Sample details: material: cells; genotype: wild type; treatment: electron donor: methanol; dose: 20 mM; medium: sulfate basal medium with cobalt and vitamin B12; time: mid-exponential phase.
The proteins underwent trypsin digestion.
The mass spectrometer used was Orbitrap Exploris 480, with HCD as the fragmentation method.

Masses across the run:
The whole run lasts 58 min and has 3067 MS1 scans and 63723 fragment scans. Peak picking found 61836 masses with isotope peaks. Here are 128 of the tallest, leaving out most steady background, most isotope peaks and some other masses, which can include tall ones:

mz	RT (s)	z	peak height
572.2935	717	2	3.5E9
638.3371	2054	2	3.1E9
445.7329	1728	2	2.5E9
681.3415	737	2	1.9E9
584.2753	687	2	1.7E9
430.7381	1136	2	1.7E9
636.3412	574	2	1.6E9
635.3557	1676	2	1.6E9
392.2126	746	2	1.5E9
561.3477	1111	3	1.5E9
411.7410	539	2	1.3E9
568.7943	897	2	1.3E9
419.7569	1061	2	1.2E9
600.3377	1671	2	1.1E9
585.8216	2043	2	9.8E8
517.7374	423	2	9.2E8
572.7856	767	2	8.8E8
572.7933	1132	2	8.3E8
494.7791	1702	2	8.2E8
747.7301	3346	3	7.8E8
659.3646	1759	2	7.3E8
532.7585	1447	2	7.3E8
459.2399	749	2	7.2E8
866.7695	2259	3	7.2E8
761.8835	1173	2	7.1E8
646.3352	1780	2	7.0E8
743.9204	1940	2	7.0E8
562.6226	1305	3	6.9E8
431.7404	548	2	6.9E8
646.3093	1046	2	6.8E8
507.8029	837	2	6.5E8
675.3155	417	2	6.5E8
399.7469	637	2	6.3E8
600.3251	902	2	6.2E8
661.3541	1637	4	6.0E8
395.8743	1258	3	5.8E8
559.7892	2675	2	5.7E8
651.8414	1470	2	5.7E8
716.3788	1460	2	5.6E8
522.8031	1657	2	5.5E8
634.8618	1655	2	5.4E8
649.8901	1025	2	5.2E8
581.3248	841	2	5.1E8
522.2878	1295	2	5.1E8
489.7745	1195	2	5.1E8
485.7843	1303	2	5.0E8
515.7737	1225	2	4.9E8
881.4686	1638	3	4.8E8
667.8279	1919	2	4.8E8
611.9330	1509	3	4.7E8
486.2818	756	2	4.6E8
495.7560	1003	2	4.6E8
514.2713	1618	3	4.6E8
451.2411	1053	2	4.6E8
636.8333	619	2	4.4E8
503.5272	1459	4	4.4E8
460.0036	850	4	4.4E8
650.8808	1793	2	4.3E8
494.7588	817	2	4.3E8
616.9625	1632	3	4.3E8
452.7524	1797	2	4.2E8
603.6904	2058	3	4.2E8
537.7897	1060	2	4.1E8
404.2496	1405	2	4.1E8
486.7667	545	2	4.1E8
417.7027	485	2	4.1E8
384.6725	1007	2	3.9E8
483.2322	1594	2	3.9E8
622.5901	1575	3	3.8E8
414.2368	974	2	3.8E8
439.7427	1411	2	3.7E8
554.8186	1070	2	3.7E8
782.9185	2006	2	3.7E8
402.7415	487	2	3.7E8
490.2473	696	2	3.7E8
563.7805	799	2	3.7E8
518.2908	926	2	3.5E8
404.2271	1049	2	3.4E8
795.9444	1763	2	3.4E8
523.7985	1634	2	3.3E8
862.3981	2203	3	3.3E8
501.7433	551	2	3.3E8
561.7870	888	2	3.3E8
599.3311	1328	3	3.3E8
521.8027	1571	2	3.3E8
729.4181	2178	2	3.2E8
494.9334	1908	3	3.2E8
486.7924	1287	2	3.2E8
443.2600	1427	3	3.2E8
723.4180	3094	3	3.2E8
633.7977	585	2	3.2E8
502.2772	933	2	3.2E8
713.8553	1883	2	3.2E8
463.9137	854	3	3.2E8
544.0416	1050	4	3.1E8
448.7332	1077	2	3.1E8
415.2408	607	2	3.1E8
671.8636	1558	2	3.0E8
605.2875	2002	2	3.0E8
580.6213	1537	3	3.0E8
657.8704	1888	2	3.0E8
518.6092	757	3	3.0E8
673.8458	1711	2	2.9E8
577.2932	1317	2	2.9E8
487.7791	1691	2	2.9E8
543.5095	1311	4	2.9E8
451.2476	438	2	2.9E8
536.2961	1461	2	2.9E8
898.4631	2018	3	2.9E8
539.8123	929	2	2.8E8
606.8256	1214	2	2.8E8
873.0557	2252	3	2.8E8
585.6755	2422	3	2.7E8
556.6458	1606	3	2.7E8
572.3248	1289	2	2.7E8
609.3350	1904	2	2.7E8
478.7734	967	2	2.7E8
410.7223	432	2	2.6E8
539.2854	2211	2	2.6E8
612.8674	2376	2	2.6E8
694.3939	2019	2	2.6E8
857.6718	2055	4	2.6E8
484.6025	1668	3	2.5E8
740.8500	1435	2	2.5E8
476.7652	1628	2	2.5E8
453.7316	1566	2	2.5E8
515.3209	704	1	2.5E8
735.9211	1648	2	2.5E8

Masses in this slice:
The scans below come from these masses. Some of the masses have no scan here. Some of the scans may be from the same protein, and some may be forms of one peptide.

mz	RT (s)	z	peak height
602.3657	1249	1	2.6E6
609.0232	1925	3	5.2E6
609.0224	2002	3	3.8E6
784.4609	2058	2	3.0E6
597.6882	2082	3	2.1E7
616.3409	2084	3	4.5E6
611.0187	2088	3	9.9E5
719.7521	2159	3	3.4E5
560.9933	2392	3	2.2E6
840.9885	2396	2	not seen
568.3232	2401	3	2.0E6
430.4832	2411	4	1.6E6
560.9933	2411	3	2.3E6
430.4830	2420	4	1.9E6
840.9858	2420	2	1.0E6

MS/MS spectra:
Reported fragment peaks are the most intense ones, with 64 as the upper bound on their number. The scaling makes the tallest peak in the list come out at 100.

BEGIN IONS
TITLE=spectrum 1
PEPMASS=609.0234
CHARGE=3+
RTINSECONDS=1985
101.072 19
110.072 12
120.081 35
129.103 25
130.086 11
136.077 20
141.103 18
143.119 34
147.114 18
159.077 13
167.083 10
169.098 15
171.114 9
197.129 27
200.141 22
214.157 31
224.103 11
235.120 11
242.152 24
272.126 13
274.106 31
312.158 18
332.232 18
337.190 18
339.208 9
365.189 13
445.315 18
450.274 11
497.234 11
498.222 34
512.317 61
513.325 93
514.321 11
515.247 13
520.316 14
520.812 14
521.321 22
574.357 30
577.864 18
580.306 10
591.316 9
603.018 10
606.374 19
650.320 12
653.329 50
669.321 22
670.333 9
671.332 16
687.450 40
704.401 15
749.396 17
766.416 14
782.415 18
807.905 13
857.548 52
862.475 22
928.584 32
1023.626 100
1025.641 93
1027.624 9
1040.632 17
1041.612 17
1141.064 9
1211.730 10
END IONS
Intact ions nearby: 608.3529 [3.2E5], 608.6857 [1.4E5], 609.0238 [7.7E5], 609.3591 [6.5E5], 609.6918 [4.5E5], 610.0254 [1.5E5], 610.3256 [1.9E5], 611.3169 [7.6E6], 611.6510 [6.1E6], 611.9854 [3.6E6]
What each peak is: nothing assigned
Proposed sequence: unassigned

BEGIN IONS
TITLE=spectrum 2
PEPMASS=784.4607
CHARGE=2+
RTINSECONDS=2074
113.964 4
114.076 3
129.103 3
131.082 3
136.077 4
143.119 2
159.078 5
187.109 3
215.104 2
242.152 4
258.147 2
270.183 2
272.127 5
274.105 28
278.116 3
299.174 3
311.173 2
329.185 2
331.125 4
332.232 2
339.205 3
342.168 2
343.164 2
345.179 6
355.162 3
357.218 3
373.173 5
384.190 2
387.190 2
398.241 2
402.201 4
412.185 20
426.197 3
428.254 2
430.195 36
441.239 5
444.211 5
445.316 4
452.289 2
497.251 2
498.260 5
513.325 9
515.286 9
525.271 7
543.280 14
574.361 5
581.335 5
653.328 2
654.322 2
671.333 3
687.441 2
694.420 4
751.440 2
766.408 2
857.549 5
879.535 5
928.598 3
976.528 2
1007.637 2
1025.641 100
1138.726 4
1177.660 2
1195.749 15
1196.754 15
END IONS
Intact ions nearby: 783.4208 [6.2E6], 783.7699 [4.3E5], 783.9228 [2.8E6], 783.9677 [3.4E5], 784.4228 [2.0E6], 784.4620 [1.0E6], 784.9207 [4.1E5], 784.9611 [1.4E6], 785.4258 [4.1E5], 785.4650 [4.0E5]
What each peak is: y3 +GKK 332.232 | y4 +L 445.316 | y5 +E 574.361 | y6 +I 687.441 | y8 +GL 857.549 | y10 +PA 1025.641 | y10++ 513.325 | y11 +I 1138.726 | y12 +G 1195.749 | b2 +SA 159.078 | b3 +D 274.105 | b4 +V 373.173 | b5 +G 430.195 | b6 +I 543.280 | y1-H2O 129.103 | y10-H2O 1007.637 | b4-H2O 355.162 | b5-H2O 412.185 | b6-H2O 525.271 | a2 131.082 | a4 345.179 | a5 402.201 | a6 515.286 | int(DV-CO) 187.109 | int(DV) 215.104 | int(AGL) 242.152 | int(VGI) 270.183 | int(DVG) 272.127 | int(GIPA) 339.205 | int(ADVG) 343.164 | int(ELGK) 428.254 | int(PAGLI) 452.289 | int(PAGLIE) 581.335 | y12 13C 1196.754
Proposed sequence: SADVGIPAGLIELGKK - 0.99

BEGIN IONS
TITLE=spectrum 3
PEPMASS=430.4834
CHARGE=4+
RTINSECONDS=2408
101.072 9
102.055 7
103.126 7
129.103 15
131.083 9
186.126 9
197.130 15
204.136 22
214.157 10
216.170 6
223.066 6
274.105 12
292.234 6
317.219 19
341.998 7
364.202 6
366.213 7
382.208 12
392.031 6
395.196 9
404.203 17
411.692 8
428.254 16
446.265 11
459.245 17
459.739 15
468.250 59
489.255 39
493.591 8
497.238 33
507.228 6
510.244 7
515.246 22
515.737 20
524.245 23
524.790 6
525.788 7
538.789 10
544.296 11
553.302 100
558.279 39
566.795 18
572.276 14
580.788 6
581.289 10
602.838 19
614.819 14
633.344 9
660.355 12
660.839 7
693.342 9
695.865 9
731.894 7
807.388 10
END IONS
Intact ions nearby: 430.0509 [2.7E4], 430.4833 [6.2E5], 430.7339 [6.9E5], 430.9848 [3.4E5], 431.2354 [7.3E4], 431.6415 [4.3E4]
What each peak is: y2 +GK 204.136 | y3 +L 317.219 | y9++ 468.250 | y10++ +I 524.790 | y11++ +G 553.302 | y12++ +V 602.838 | y13++ +D 660.355 | y14++ +A 695.865 | b5 515.246 | y1-H2O 129.103 | y2-H2O 186.126 | y6-NH3 693.342 | y9-H2O++ 459.245 | y9-NH3++ 459.739 | y11-H2O++ 544.296 | b4-H2O 382.208 | b5-H2O 497.238 | a1 101.072 | a2 214.157 | int(SAD) 274.105
Proposed sequence: QLSADVGIPAGLIELGK with a calcium ion in place of two protons (+37.947 Da); the site is not settled - 0.90

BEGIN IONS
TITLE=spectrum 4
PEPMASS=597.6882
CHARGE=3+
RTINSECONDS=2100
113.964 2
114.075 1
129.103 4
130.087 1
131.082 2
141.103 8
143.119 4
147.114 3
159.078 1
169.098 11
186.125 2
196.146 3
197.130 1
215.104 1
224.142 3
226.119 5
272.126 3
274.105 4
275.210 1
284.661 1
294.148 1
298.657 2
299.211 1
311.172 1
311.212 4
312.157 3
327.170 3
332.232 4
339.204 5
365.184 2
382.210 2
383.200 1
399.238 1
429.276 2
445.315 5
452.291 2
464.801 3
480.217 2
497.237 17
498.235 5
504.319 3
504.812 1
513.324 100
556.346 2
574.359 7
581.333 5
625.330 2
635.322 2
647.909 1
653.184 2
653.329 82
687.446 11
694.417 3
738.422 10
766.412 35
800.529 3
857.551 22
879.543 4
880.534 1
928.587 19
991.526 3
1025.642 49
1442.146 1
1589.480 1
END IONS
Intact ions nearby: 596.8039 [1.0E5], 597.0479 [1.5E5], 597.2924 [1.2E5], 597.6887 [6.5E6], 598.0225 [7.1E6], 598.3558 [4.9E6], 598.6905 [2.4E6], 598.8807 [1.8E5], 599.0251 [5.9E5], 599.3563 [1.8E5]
Against scan 2, this peptide measures about 223.14 Da heavier. Recurring here: that scan's y3, y4, y5, y6, y8, y10 and y10++. Shifted by that mass: that scan's b2 to 382.210 (b4 here), b3 to 497.237 (b5 here), b5 to 653.329 (b7 here), b6 to 766.412 (b8 here).
What each peak is: y1 +K 147.114 | y2 +K 275.210 | y3 +G 332.232 | y4 +L 445.315 | y5 +E 574.359 | y6 +I 687.446 | y7 +L 800.529 | y8 +G 857.551 | y8++ 429.276 | y9 +A 928.587 | y9++ 464.801 | y10 +P 1025.642 | y10++ 513.324 | y13++ +VGI 647.909 | b3 +QLS[Dehydrated] 311.172 | b4 +A 382.210 | b5 +D 497.237 | b7 +VG 653.329 | b8 +I 766.412 | b11 +PAG 991.526 | y1-H2O 129.103 | y1-NH3 130.087 | y5-H2O 556.346 | y10-H2O++ 504.319 | y10-NH3++ 504.812 | b2-H2O 224.142 | b3-NH3 294.148 | b4-NH3 365.184 | b5-NH3 480.217 | b7-H2O 635.322 | a7 625.330 | a8 738.422 | int(PA-CO) 141.103 | int(PA) 169.098 | int(GK) 186.125 | int(DV) 215.104 | int(PAG) 226.119 | int(DVG) 272.126 | int(LGK) 299.211 | int(GIPA) 339.204 | int(PAGLI) 452.291 | int(PAGLIE) 581.333
Proposed sequence: QLS[Dehydrated]ADVGIPAGLIELGKK - 0.55 or QLSAD[Dehydrated]VGIPAGLIELGKK - 0.25
Localization is not certain.

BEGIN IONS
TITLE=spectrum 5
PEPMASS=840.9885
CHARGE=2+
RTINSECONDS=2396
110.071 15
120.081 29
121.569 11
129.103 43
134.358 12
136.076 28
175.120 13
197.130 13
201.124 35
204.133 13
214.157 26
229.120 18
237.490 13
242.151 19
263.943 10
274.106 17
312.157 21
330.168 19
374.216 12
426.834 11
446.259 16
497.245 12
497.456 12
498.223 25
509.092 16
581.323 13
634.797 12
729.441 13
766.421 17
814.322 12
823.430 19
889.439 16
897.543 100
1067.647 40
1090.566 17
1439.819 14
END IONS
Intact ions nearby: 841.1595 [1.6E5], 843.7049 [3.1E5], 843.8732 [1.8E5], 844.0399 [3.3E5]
What each peak is: y2 +GK 204.133 | y4 +EL 446.259 | y7 +GLI 729.441 | y9 +PA 897.543 | y11 +GI 1067.647 | y15 1439.819 | b2 +QL 242.151 | y1-H2O 129.103 | b3-NH3 312.157 | b5-H2O 497.245 | b5-NH3 498.223 | b8-H2O 766.421 | a2 214.157 | int(LS) 201.124 | int(SAD) 274.106
Proposed sequence: QLSADVGIPAGLIELGK - 0.90

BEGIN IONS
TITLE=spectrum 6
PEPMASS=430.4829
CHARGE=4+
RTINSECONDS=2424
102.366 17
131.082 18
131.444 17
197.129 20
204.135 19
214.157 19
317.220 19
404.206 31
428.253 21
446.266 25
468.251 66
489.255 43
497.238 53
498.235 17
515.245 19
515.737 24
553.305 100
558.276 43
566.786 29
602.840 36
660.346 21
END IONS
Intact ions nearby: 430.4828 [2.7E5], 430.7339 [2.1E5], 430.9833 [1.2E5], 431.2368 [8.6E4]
What each peak is: y2 +GK 204.135 | y3 +L 317.220 | y9++ 468.251 | y11++ +GI 553.305 | y12++ +V 602.840 | y13++ +D 660.346 | b5 515.245 | b5-H2O 497.238 | a2 214.157
Proposed sequence: QLSADVGIPAGLIELGK plus a calcium ion in place of two protons (+37.947 Da), site not determined - 0.40

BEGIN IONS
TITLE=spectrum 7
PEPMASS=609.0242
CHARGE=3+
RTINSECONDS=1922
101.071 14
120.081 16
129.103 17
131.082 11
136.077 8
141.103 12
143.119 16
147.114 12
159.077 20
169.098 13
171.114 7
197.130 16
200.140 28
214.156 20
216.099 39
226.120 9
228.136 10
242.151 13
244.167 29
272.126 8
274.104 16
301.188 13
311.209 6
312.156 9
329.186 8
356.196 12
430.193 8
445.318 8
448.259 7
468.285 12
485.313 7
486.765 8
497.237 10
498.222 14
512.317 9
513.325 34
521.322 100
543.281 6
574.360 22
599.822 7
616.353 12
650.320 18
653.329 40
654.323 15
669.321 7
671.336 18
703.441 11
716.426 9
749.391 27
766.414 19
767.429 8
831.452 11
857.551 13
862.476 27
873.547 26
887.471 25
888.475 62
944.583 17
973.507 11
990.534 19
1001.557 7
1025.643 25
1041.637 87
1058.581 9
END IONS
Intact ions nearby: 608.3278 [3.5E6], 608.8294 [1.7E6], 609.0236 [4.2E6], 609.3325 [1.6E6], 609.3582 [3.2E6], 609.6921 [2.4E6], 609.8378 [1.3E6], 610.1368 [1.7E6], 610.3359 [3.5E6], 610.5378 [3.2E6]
What each peak is: nothing assigned
Proposed sequence: none found

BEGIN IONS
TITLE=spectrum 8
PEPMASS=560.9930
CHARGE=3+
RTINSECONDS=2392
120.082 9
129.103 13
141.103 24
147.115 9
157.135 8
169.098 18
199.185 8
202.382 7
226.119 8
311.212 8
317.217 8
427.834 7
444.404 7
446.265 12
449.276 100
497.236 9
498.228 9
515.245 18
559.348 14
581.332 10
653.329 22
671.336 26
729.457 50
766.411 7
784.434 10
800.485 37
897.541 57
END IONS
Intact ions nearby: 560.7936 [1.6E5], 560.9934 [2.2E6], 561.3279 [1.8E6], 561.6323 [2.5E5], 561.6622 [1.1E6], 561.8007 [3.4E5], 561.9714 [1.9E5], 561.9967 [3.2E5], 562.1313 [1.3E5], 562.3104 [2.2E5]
Same neutral mass as scan 5, in a different charge state and at about the same time. Shared peaks include scan 5's y4, y7 and y9.
What each peak is: y1 +K 147.115 | y3 +LG 317.217 | y4 +E 446.265 | y5 +I 559.348 | y7 +GL 729.457 | y8 +A 800.485 | y9 +P 897.541 | y9++ 449.276 | b5 515.245 | b7 +VG 671.336 | b8 +I 784.434 | y1-H2O 129.103 | b5-H2O 497.236 | b5-NH3 498.228 | b7-H2O 653.329 | b8-H2O 766.411 | int(PA-CO) 141.103 | int(PA) 169.098 | int(PAG) 226.119 | int(PAGLIE) 581.332
Proposed sequence: QLSADVGIPAGLIELGK - 0.99

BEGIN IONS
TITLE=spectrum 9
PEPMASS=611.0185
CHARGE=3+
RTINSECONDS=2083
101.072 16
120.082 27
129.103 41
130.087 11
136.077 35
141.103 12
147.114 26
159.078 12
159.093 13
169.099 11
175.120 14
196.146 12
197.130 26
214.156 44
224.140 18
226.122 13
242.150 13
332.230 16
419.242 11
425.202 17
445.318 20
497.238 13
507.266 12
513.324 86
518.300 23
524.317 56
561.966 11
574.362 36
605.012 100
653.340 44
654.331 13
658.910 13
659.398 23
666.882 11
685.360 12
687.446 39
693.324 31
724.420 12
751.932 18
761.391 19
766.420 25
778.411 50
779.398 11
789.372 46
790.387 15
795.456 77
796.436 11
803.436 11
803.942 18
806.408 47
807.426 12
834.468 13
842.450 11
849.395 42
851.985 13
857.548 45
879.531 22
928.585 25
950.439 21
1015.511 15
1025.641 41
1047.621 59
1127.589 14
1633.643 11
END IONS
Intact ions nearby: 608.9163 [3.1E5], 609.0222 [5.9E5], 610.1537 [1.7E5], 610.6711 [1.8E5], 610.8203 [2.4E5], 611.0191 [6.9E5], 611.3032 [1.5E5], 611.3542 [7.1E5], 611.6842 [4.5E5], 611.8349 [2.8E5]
Compared with scan 2, the neutral mass is about 263.13 Da heavier. Recurring here: scan 2's y3, y4, y5, y6, y8, y10 and y10++. Moved by the same mass: scan 2's b5 to 693.324 (b7 here), b6 to 806.408 (b8 here).
What each peak is: y1 +K 147.114 | y3 +GK 332.230 | y4 +L 445.318 | y5 +E 574.362 | y6 +I 687.446 | y8 +GL 857.548 | y9 +A 928.585 | y10 +P 1025.641 | y10++ 513.324 | y15++ 751.932 | y16++ +S 795.456 | y17++ +L 851.985 | b2 +QL 242.150 | b7 693.324 | b8 +I 806.408 | y1-H2O 129.103 | y1-NH3 130.087 | b2-H2O 224.140 | b8-NH3 789.372 | b12-NH3 1127.589 | b17-NH3++ 834.468 | a1 101.072 | a2 214.156 | a8 778.411 | parent-H2O+++ 605.012 | int(PA-CO) 141.103 | int(SA) 159.078 | int(PA) 169.099 | int(PAG) 226.122
Proposed sequence: QLSADVGIPAGLIELGKK with a sodium ion in place of a proton (+21.982 Da) (unlocalised) - 0.90

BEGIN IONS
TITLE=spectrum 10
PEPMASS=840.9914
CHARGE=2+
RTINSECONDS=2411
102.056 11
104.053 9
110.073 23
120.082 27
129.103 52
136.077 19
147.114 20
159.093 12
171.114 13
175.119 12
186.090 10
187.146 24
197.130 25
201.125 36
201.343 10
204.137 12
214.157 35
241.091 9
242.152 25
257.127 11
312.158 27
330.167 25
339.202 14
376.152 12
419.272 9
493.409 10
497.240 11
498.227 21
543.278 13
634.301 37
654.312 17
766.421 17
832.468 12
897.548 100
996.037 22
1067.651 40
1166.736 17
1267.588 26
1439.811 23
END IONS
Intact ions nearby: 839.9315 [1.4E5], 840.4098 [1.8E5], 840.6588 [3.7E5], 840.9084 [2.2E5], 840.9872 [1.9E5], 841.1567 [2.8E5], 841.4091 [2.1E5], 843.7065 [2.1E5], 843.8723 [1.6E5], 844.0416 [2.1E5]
The same precursor as scan 5 and at about the same time. The peaks in common include scan 5's b2, y2, y9, y11 and y15.
What each peak is: y1 +K 147.114 | y2 +G 204.137 | y9 897.548 | y11 +GI 1067.651 | y12 +V 1166.736 | y15 +SAD 1439.811 | b2 +QL 242.152 | y1-H2O 129.103 | b3-NH3 312.158 | b5-H2O 497.240 | b5-NH3 498.227 | b7-NH3 654.312 | b8-H2O 766.421 | a2 214.157 | parent-NH3++ 832.468 | int(GI) 171.114 | int(LS) 201.125 | immonium E 102.056
Proposed sequence: QLSADVGIPAGLIELGK - 0.90

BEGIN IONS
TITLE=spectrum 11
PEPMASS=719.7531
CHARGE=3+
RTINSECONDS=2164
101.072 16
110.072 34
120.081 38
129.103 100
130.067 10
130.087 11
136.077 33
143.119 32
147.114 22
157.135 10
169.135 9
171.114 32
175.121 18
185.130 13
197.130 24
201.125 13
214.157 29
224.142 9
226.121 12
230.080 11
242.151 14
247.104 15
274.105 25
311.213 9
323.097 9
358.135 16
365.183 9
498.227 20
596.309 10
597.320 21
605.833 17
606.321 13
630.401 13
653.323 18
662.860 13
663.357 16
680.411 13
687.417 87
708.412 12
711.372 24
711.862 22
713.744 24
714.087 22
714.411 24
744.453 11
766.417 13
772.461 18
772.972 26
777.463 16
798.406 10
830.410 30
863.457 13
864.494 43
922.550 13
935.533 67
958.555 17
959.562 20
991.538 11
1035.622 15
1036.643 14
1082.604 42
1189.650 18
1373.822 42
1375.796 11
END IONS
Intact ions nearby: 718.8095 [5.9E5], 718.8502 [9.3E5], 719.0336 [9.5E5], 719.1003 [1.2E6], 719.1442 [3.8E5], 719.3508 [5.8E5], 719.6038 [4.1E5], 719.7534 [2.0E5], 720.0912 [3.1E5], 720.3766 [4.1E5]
Compared with scan 10, the neutral mass is about 476.27 Da heavier. The peaks in common include that scan's b2 and y1. Shifted by that mass: scan 10's y2 to 680.411 (y6 here), y9 to 1373.822 (y13 here).
What each peak is: y1 +K 147.114 | y6 680.411 | y8 +EL 922.550 | y9 +I 1035.622 | y13 1373.822 | y13++ 687.417 | y15++ +GI 772.461 | y19++ 958.555 | b2 +QL 242.151 | y1-H2O 129.103 | y1-NH3 130.087 | b2-H2O 224.142 | b5-NH3 498.227 | b6-H2O 596.309 | b7-H2O 653.323 | b8-H2O 766.417 | b9-H2O 863.457 | b11-H2O 991.538 | a1 101.072 | a2 214.157 | parent-H2O+++ 713.744 | parent-NH3+++ 714.087 | int(PAG) 226.121 | int(SAD) 274.105 | immonium Y 136.077
Proposed sequence: QLSADVGIPAGLIELGKKYGK - 0.90

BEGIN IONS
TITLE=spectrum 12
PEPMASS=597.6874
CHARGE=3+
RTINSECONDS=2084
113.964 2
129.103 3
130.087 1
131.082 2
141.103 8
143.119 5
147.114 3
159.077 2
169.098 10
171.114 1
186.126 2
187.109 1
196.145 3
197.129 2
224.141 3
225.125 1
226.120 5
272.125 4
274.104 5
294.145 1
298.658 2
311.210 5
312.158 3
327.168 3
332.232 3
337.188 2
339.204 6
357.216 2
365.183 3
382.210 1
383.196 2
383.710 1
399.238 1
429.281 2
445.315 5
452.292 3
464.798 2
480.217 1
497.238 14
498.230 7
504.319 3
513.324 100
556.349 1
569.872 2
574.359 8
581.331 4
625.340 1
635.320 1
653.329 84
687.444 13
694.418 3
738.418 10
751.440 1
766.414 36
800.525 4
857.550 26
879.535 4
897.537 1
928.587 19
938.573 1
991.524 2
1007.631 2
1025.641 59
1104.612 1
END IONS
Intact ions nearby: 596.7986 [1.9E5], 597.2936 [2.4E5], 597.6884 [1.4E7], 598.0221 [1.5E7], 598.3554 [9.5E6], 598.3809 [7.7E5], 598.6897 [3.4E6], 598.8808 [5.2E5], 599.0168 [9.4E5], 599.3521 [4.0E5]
Relative to scan 9, the neutral mass is about 39.99 Da lighter. Recurring here: that scan's y3, y4, y5, y6, y8, y9, y10 and y10++. Shifted by that mass: scan 9's b7 to 653.329, b8 to 766.414.
What each peak is: y1 +K 147.114 | y3 +GK 332.232 | y4 +L 445.315 | y5 +E 574.359 | y6 +I 687.444 | y7 +L 800.525 | y8 +G 857.550 | y8++ 429.281 | y9 +A 928.587 | y9++ 464.798 | y10 +P 1025.641 | y10++ 513.324 | y11++ +I 569.872 | b5 497.238 | b7 +VG 653.329 | b8 +I 766.414 | b11 +PAG 991.524 | b12 +L 1104.612 | y1-H2O 129.103 | y1-NH3 130.087 | y5-H2O 556.349 | y10-H2O 1007.631 | y10-H2O++ 504.319 | b2-H2O 224.141 | b2-NH3 225.125 | b3-NH3 312.158 | b4-H2O 382.210 | b4-NH3 383.196 | b5-NH3 480.217 | b7-H2O 635.320 | a8 738.418 | int(SA-CO) 131.082 | int(PA-CO) 141.103 | int(GI-CO) 143.119 | int(SA) 159.077 | int(PA) 169.098 | int(GI) 171.114 | int(GK) 186.126 | int(PAG) 226.120 | int(GIPA) 339.204 | int(PAGLI) 452.292 | int(PAGLIE) 581.331
Proposed sequence: QLSAD[Dehydrated]VGIPAGLIELGKK - 0.55 or QLS[Dehydrated]ADVGIPAGLIELGKK - 0.30
Localization is not certain.

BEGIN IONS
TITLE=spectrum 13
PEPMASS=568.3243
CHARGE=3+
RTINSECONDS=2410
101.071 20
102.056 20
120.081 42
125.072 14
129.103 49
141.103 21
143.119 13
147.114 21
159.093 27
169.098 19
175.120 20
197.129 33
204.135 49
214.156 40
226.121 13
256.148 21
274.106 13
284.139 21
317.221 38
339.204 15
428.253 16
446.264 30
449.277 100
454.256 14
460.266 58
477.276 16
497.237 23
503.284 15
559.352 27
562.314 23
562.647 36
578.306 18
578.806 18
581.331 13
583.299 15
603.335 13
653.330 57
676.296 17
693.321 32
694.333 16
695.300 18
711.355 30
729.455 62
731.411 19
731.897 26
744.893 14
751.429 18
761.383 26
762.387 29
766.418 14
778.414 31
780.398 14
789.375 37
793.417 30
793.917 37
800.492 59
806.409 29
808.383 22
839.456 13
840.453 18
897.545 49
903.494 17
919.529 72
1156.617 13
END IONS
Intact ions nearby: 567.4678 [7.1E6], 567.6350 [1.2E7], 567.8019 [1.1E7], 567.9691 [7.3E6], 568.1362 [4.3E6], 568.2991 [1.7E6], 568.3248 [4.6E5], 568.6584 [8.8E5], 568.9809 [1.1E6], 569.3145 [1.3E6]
Compared with scan 10, this peptide measures about 21.98 Da heavier. The peaks in common include that scan's y1, y2 and y9.
What each peak is: y1 +K 147.114 | y2 +G 204.135 | y3 +L 317.221 | y4 +E 446.264 | y5 +I 559.352 | y7 +GL 729.455 | y8 +A 800.492 | y9 +P 897.545 | y9++ 449.277 | y15++ 731.411 | b7 693.321 | b8 +I 806.409 | y1-H2O 129.103 | y4-H2O 428.253 | b7-NH3 676.296 | b8-NH3 789.375 | a1 101.071 | a2 214.156 | a8 778.414 | parent-H2O+++ 562.314 | parent-NH3+++ 562.647 | int(PAG) 226.121 | int(GIPA) 339.204 | int(PAGLIE) 581.331 | immonium E 102.056
Proposed sequence: QLSADVGIPAGLIELGK with a sodium ion in place of a proton (+21.982 Da); the site is not settled - 0.90

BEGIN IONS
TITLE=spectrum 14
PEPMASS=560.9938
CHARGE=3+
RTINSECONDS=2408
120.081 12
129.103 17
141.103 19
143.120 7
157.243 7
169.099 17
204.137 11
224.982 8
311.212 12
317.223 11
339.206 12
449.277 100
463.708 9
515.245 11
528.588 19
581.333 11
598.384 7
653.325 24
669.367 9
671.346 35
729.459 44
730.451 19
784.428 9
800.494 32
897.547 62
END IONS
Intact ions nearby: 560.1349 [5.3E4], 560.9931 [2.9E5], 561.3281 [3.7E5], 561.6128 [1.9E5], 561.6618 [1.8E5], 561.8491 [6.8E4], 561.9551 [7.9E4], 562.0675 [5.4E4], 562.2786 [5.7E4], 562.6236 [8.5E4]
Same precursor as scan 8 and at about the same time. Shared peaks include that scan's b5, b7, b8, y3, y7, y8, y9 and y9++.
What each peak is: y2 +GK 204.137 | y3 +L 317.223 | y7 729.459 | y8 +A 800.494 | y9 +P 897.547 | y9++ 449.277 | b5 515.245 | b7 +VG 671.346 | b8 +I 784.428 | y1-H2O 129.103 | b7-H2O 653.325 | int(PA-CO) 141.103 | int(PA) 169.099 | int(GIPA) 339.206 | int(PAGLIE) 581.333
Proposed sequence: QLSADVGIPAGLIELGK - 0.90

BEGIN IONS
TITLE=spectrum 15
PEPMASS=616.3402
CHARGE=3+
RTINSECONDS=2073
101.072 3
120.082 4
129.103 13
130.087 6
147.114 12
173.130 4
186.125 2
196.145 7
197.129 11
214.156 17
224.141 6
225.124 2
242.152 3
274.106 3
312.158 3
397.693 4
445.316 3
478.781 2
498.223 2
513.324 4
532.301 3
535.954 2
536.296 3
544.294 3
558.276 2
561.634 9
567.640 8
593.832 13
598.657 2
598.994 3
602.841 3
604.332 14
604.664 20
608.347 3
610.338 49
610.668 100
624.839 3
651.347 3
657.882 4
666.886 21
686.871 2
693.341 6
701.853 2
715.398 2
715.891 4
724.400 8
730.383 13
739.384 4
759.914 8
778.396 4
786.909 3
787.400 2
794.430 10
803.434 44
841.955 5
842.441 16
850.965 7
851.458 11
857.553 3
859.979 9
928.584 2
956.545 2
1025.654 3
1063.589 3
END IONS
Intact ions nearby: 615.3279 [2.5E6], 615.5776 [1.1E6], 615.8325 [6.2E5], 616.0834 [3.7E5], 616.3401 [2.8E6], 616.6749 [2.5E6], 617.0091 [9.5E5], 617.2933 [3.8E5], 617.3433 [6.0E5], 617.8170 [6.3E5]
Relative to scan 3, this peptide measures about 128.09 Da heavier. Shifted by that mass, divided by the ion's charge: scan 3's y3 to 445.316 (y4 here), y13++ to 724.400 (y14++ here), y14++ to 759.914 (y15++ here).
What each peak is: y1 +K 147.114 | y4 +LGK 445.316 | y8 857.553 | y9 +A 928.584 | y10 +P 1025.654 | y10++ 513.324 | y14++ 724.400 | y15++ +A 759.914 | y16++ +S 803.434 | y17++ +L 859.979 | b2 +QL 242.152 | y1-H2O 129.103 | y1-NH3 130.087 | y14-H2O++ 715.398 | y14-NH3++ 715.891 | y16-H2O++ 794.430 | y17-H2O++ 850.965 | y17-NH3++ 851.458 | b2-H2O 224.141 | b2-NH3 225.124 | b3-NH3 312.158 | b17-H2O++ 841.955 | b17-NH3++ 842.441 | a1 101.072 | a2 214.156 | parent-H2O+++ 610.338 | parent-NH3+++ 610.668 | int(GK) 186.125
Proposed sequence: QLSADVGIPAGLIELGKK with a calcium ion in place of two protons (+37.947 Da); the site is not settled - 0.90

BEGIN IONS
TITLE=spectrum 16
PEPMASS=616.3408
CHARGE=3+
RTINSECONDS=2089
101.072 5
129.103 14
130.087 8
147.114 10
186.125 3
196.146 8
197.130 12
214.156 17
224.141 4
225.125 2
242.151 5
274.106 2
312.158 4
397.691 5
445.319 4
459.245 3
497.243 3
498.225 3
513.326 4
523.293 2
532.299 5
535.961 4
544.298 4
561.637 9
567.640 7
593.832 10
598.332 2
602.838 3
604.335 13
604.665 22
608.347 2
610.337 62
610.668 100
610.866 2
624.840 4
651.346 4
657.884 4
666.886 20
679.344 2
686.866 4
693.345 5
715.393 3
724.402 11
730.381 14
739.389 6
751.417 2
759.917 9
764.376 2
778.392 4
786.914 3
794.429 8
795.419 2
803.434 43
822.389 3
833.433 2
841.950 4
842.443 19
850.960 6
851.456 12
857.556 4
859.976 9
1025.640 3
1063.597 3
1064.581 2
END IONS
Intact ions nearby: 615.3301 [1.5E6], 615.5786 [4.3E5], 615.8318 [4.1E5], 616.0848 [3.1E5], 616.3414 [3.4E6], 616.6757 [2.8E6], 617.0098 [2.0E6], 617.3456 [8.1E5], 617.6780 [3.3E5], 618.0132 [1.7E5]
What each peak is: y1 +K 147.114 | y4 +LGK 445.319 | y8 857.556 | y10 +PA 1025.640 | y10++ 513.326 | y14++ 724.402 | y15++ +A 759.917 | y16++ +S 803.434 | y16+++ 535.961 | y17++ +L 859.976 | b2 +QL 242.151 | b17++ 850.960 | y1-H2O 129.103 | y1-NH3 130.087 | y14-H2O++ 715.393 | y15-NH3++ 751.417 | y16-H2O++ 794.429 | y17-NH3++ 851.456 | b2-H2O 224.141 | b2-NH3 225.125 | b3-NH3 312.158 | b17-H2O++ 841.950 | b17-NH3++ 842.443 | a1 101.072 | a2 214.156 | parent-H2O+++ 610.337 | parent-NH3+++ 610.668 | int(GK) 186.125
Proposed sequence: QLSADVGIPAGLIELGKK plus a calcium ion in place of two protons (+37.947 Da), site not determined - 0.40

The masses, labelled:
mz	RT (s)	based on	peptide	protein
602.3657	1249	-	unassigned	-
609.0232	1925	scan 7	unassigned	-
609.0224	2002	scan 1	unassigned	-
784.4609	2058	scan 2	SADVGIPAGLIELGKK	L-threonine dehydrogenase (A0A4P6HFU0)
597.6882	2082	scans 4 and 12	QLS[Dehydrated]ADVGIPAGLIELGKK (site uncertain)	L-threonine dehydrogenase (A0A4P6HFU0)
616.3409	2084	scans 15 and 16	QLSADVGIPAGLIELGKK, carrying a calcium ion in place of two protons (+37.947 Da) at an undetermined site	L-threonine dehydrogenase (A0A4P6HFU0)
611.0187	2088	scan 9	QLSADVGIPAGLIELGKK with a sodium ion in place of a proton (+21.982 Da); the site is not settled	L-threonine dehydrogenase (A0A4P6HFU0)
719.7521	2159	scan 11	QLSADVGIPAGLIELGKKYGK	L-threonine dehydrogenase (A0A4P6HFU0)
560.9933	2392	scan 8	QLSADVGIPAGLIELGK	L-threonine dehydrogenase (A0A4P6HFU0)
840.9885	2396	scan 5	QLSADVGIPAGLIELGK	L-threonine dehydrogenase (A0A4P6HFU0)
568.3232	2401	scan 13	QLSADVGIPAGLIELGK + a sodium ion in place of a proton (+21.982 Da) (site open)	L-threonine dehydrogenase (A0A4P6HFU0)
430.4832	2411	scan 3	QLSADVGIPAGLIELGK with a calcium ion in place of two protons (+37.947 Da) (unlocalised)	L-threonine dehydrogenase (A0A4P6HFU0)
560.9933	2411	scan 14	QLSADVGIPAGLIELGK	L-threonine dehydrogenase (A0A4P6HFU0)
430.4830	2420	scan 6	QLSADVGIPAGLIELGK, carrying a calcium ion in place of two protons (+37.947 Da) at an undetermined site (only a guess)	L-threonine dehydrogenase (A0A4P6HFU0), if the peptide is right
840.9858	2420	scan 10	QLSADVGIPAGLIELGK	L-threonine dehydrogenase (A0A4P6HFU0)

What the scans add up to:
- Scans 2, 3, 4, 5, 8, 9, 10, 11, 12, 13, 14 and 15: 4 peptides of L-threonine dehydrogenase (C3Y92_00550, A0A4P6HFU0, Solidesulfovibrio carbinolicus). These scans cover residues 333-353 of its 393 residues. Scans 6 and 16 may belong here too.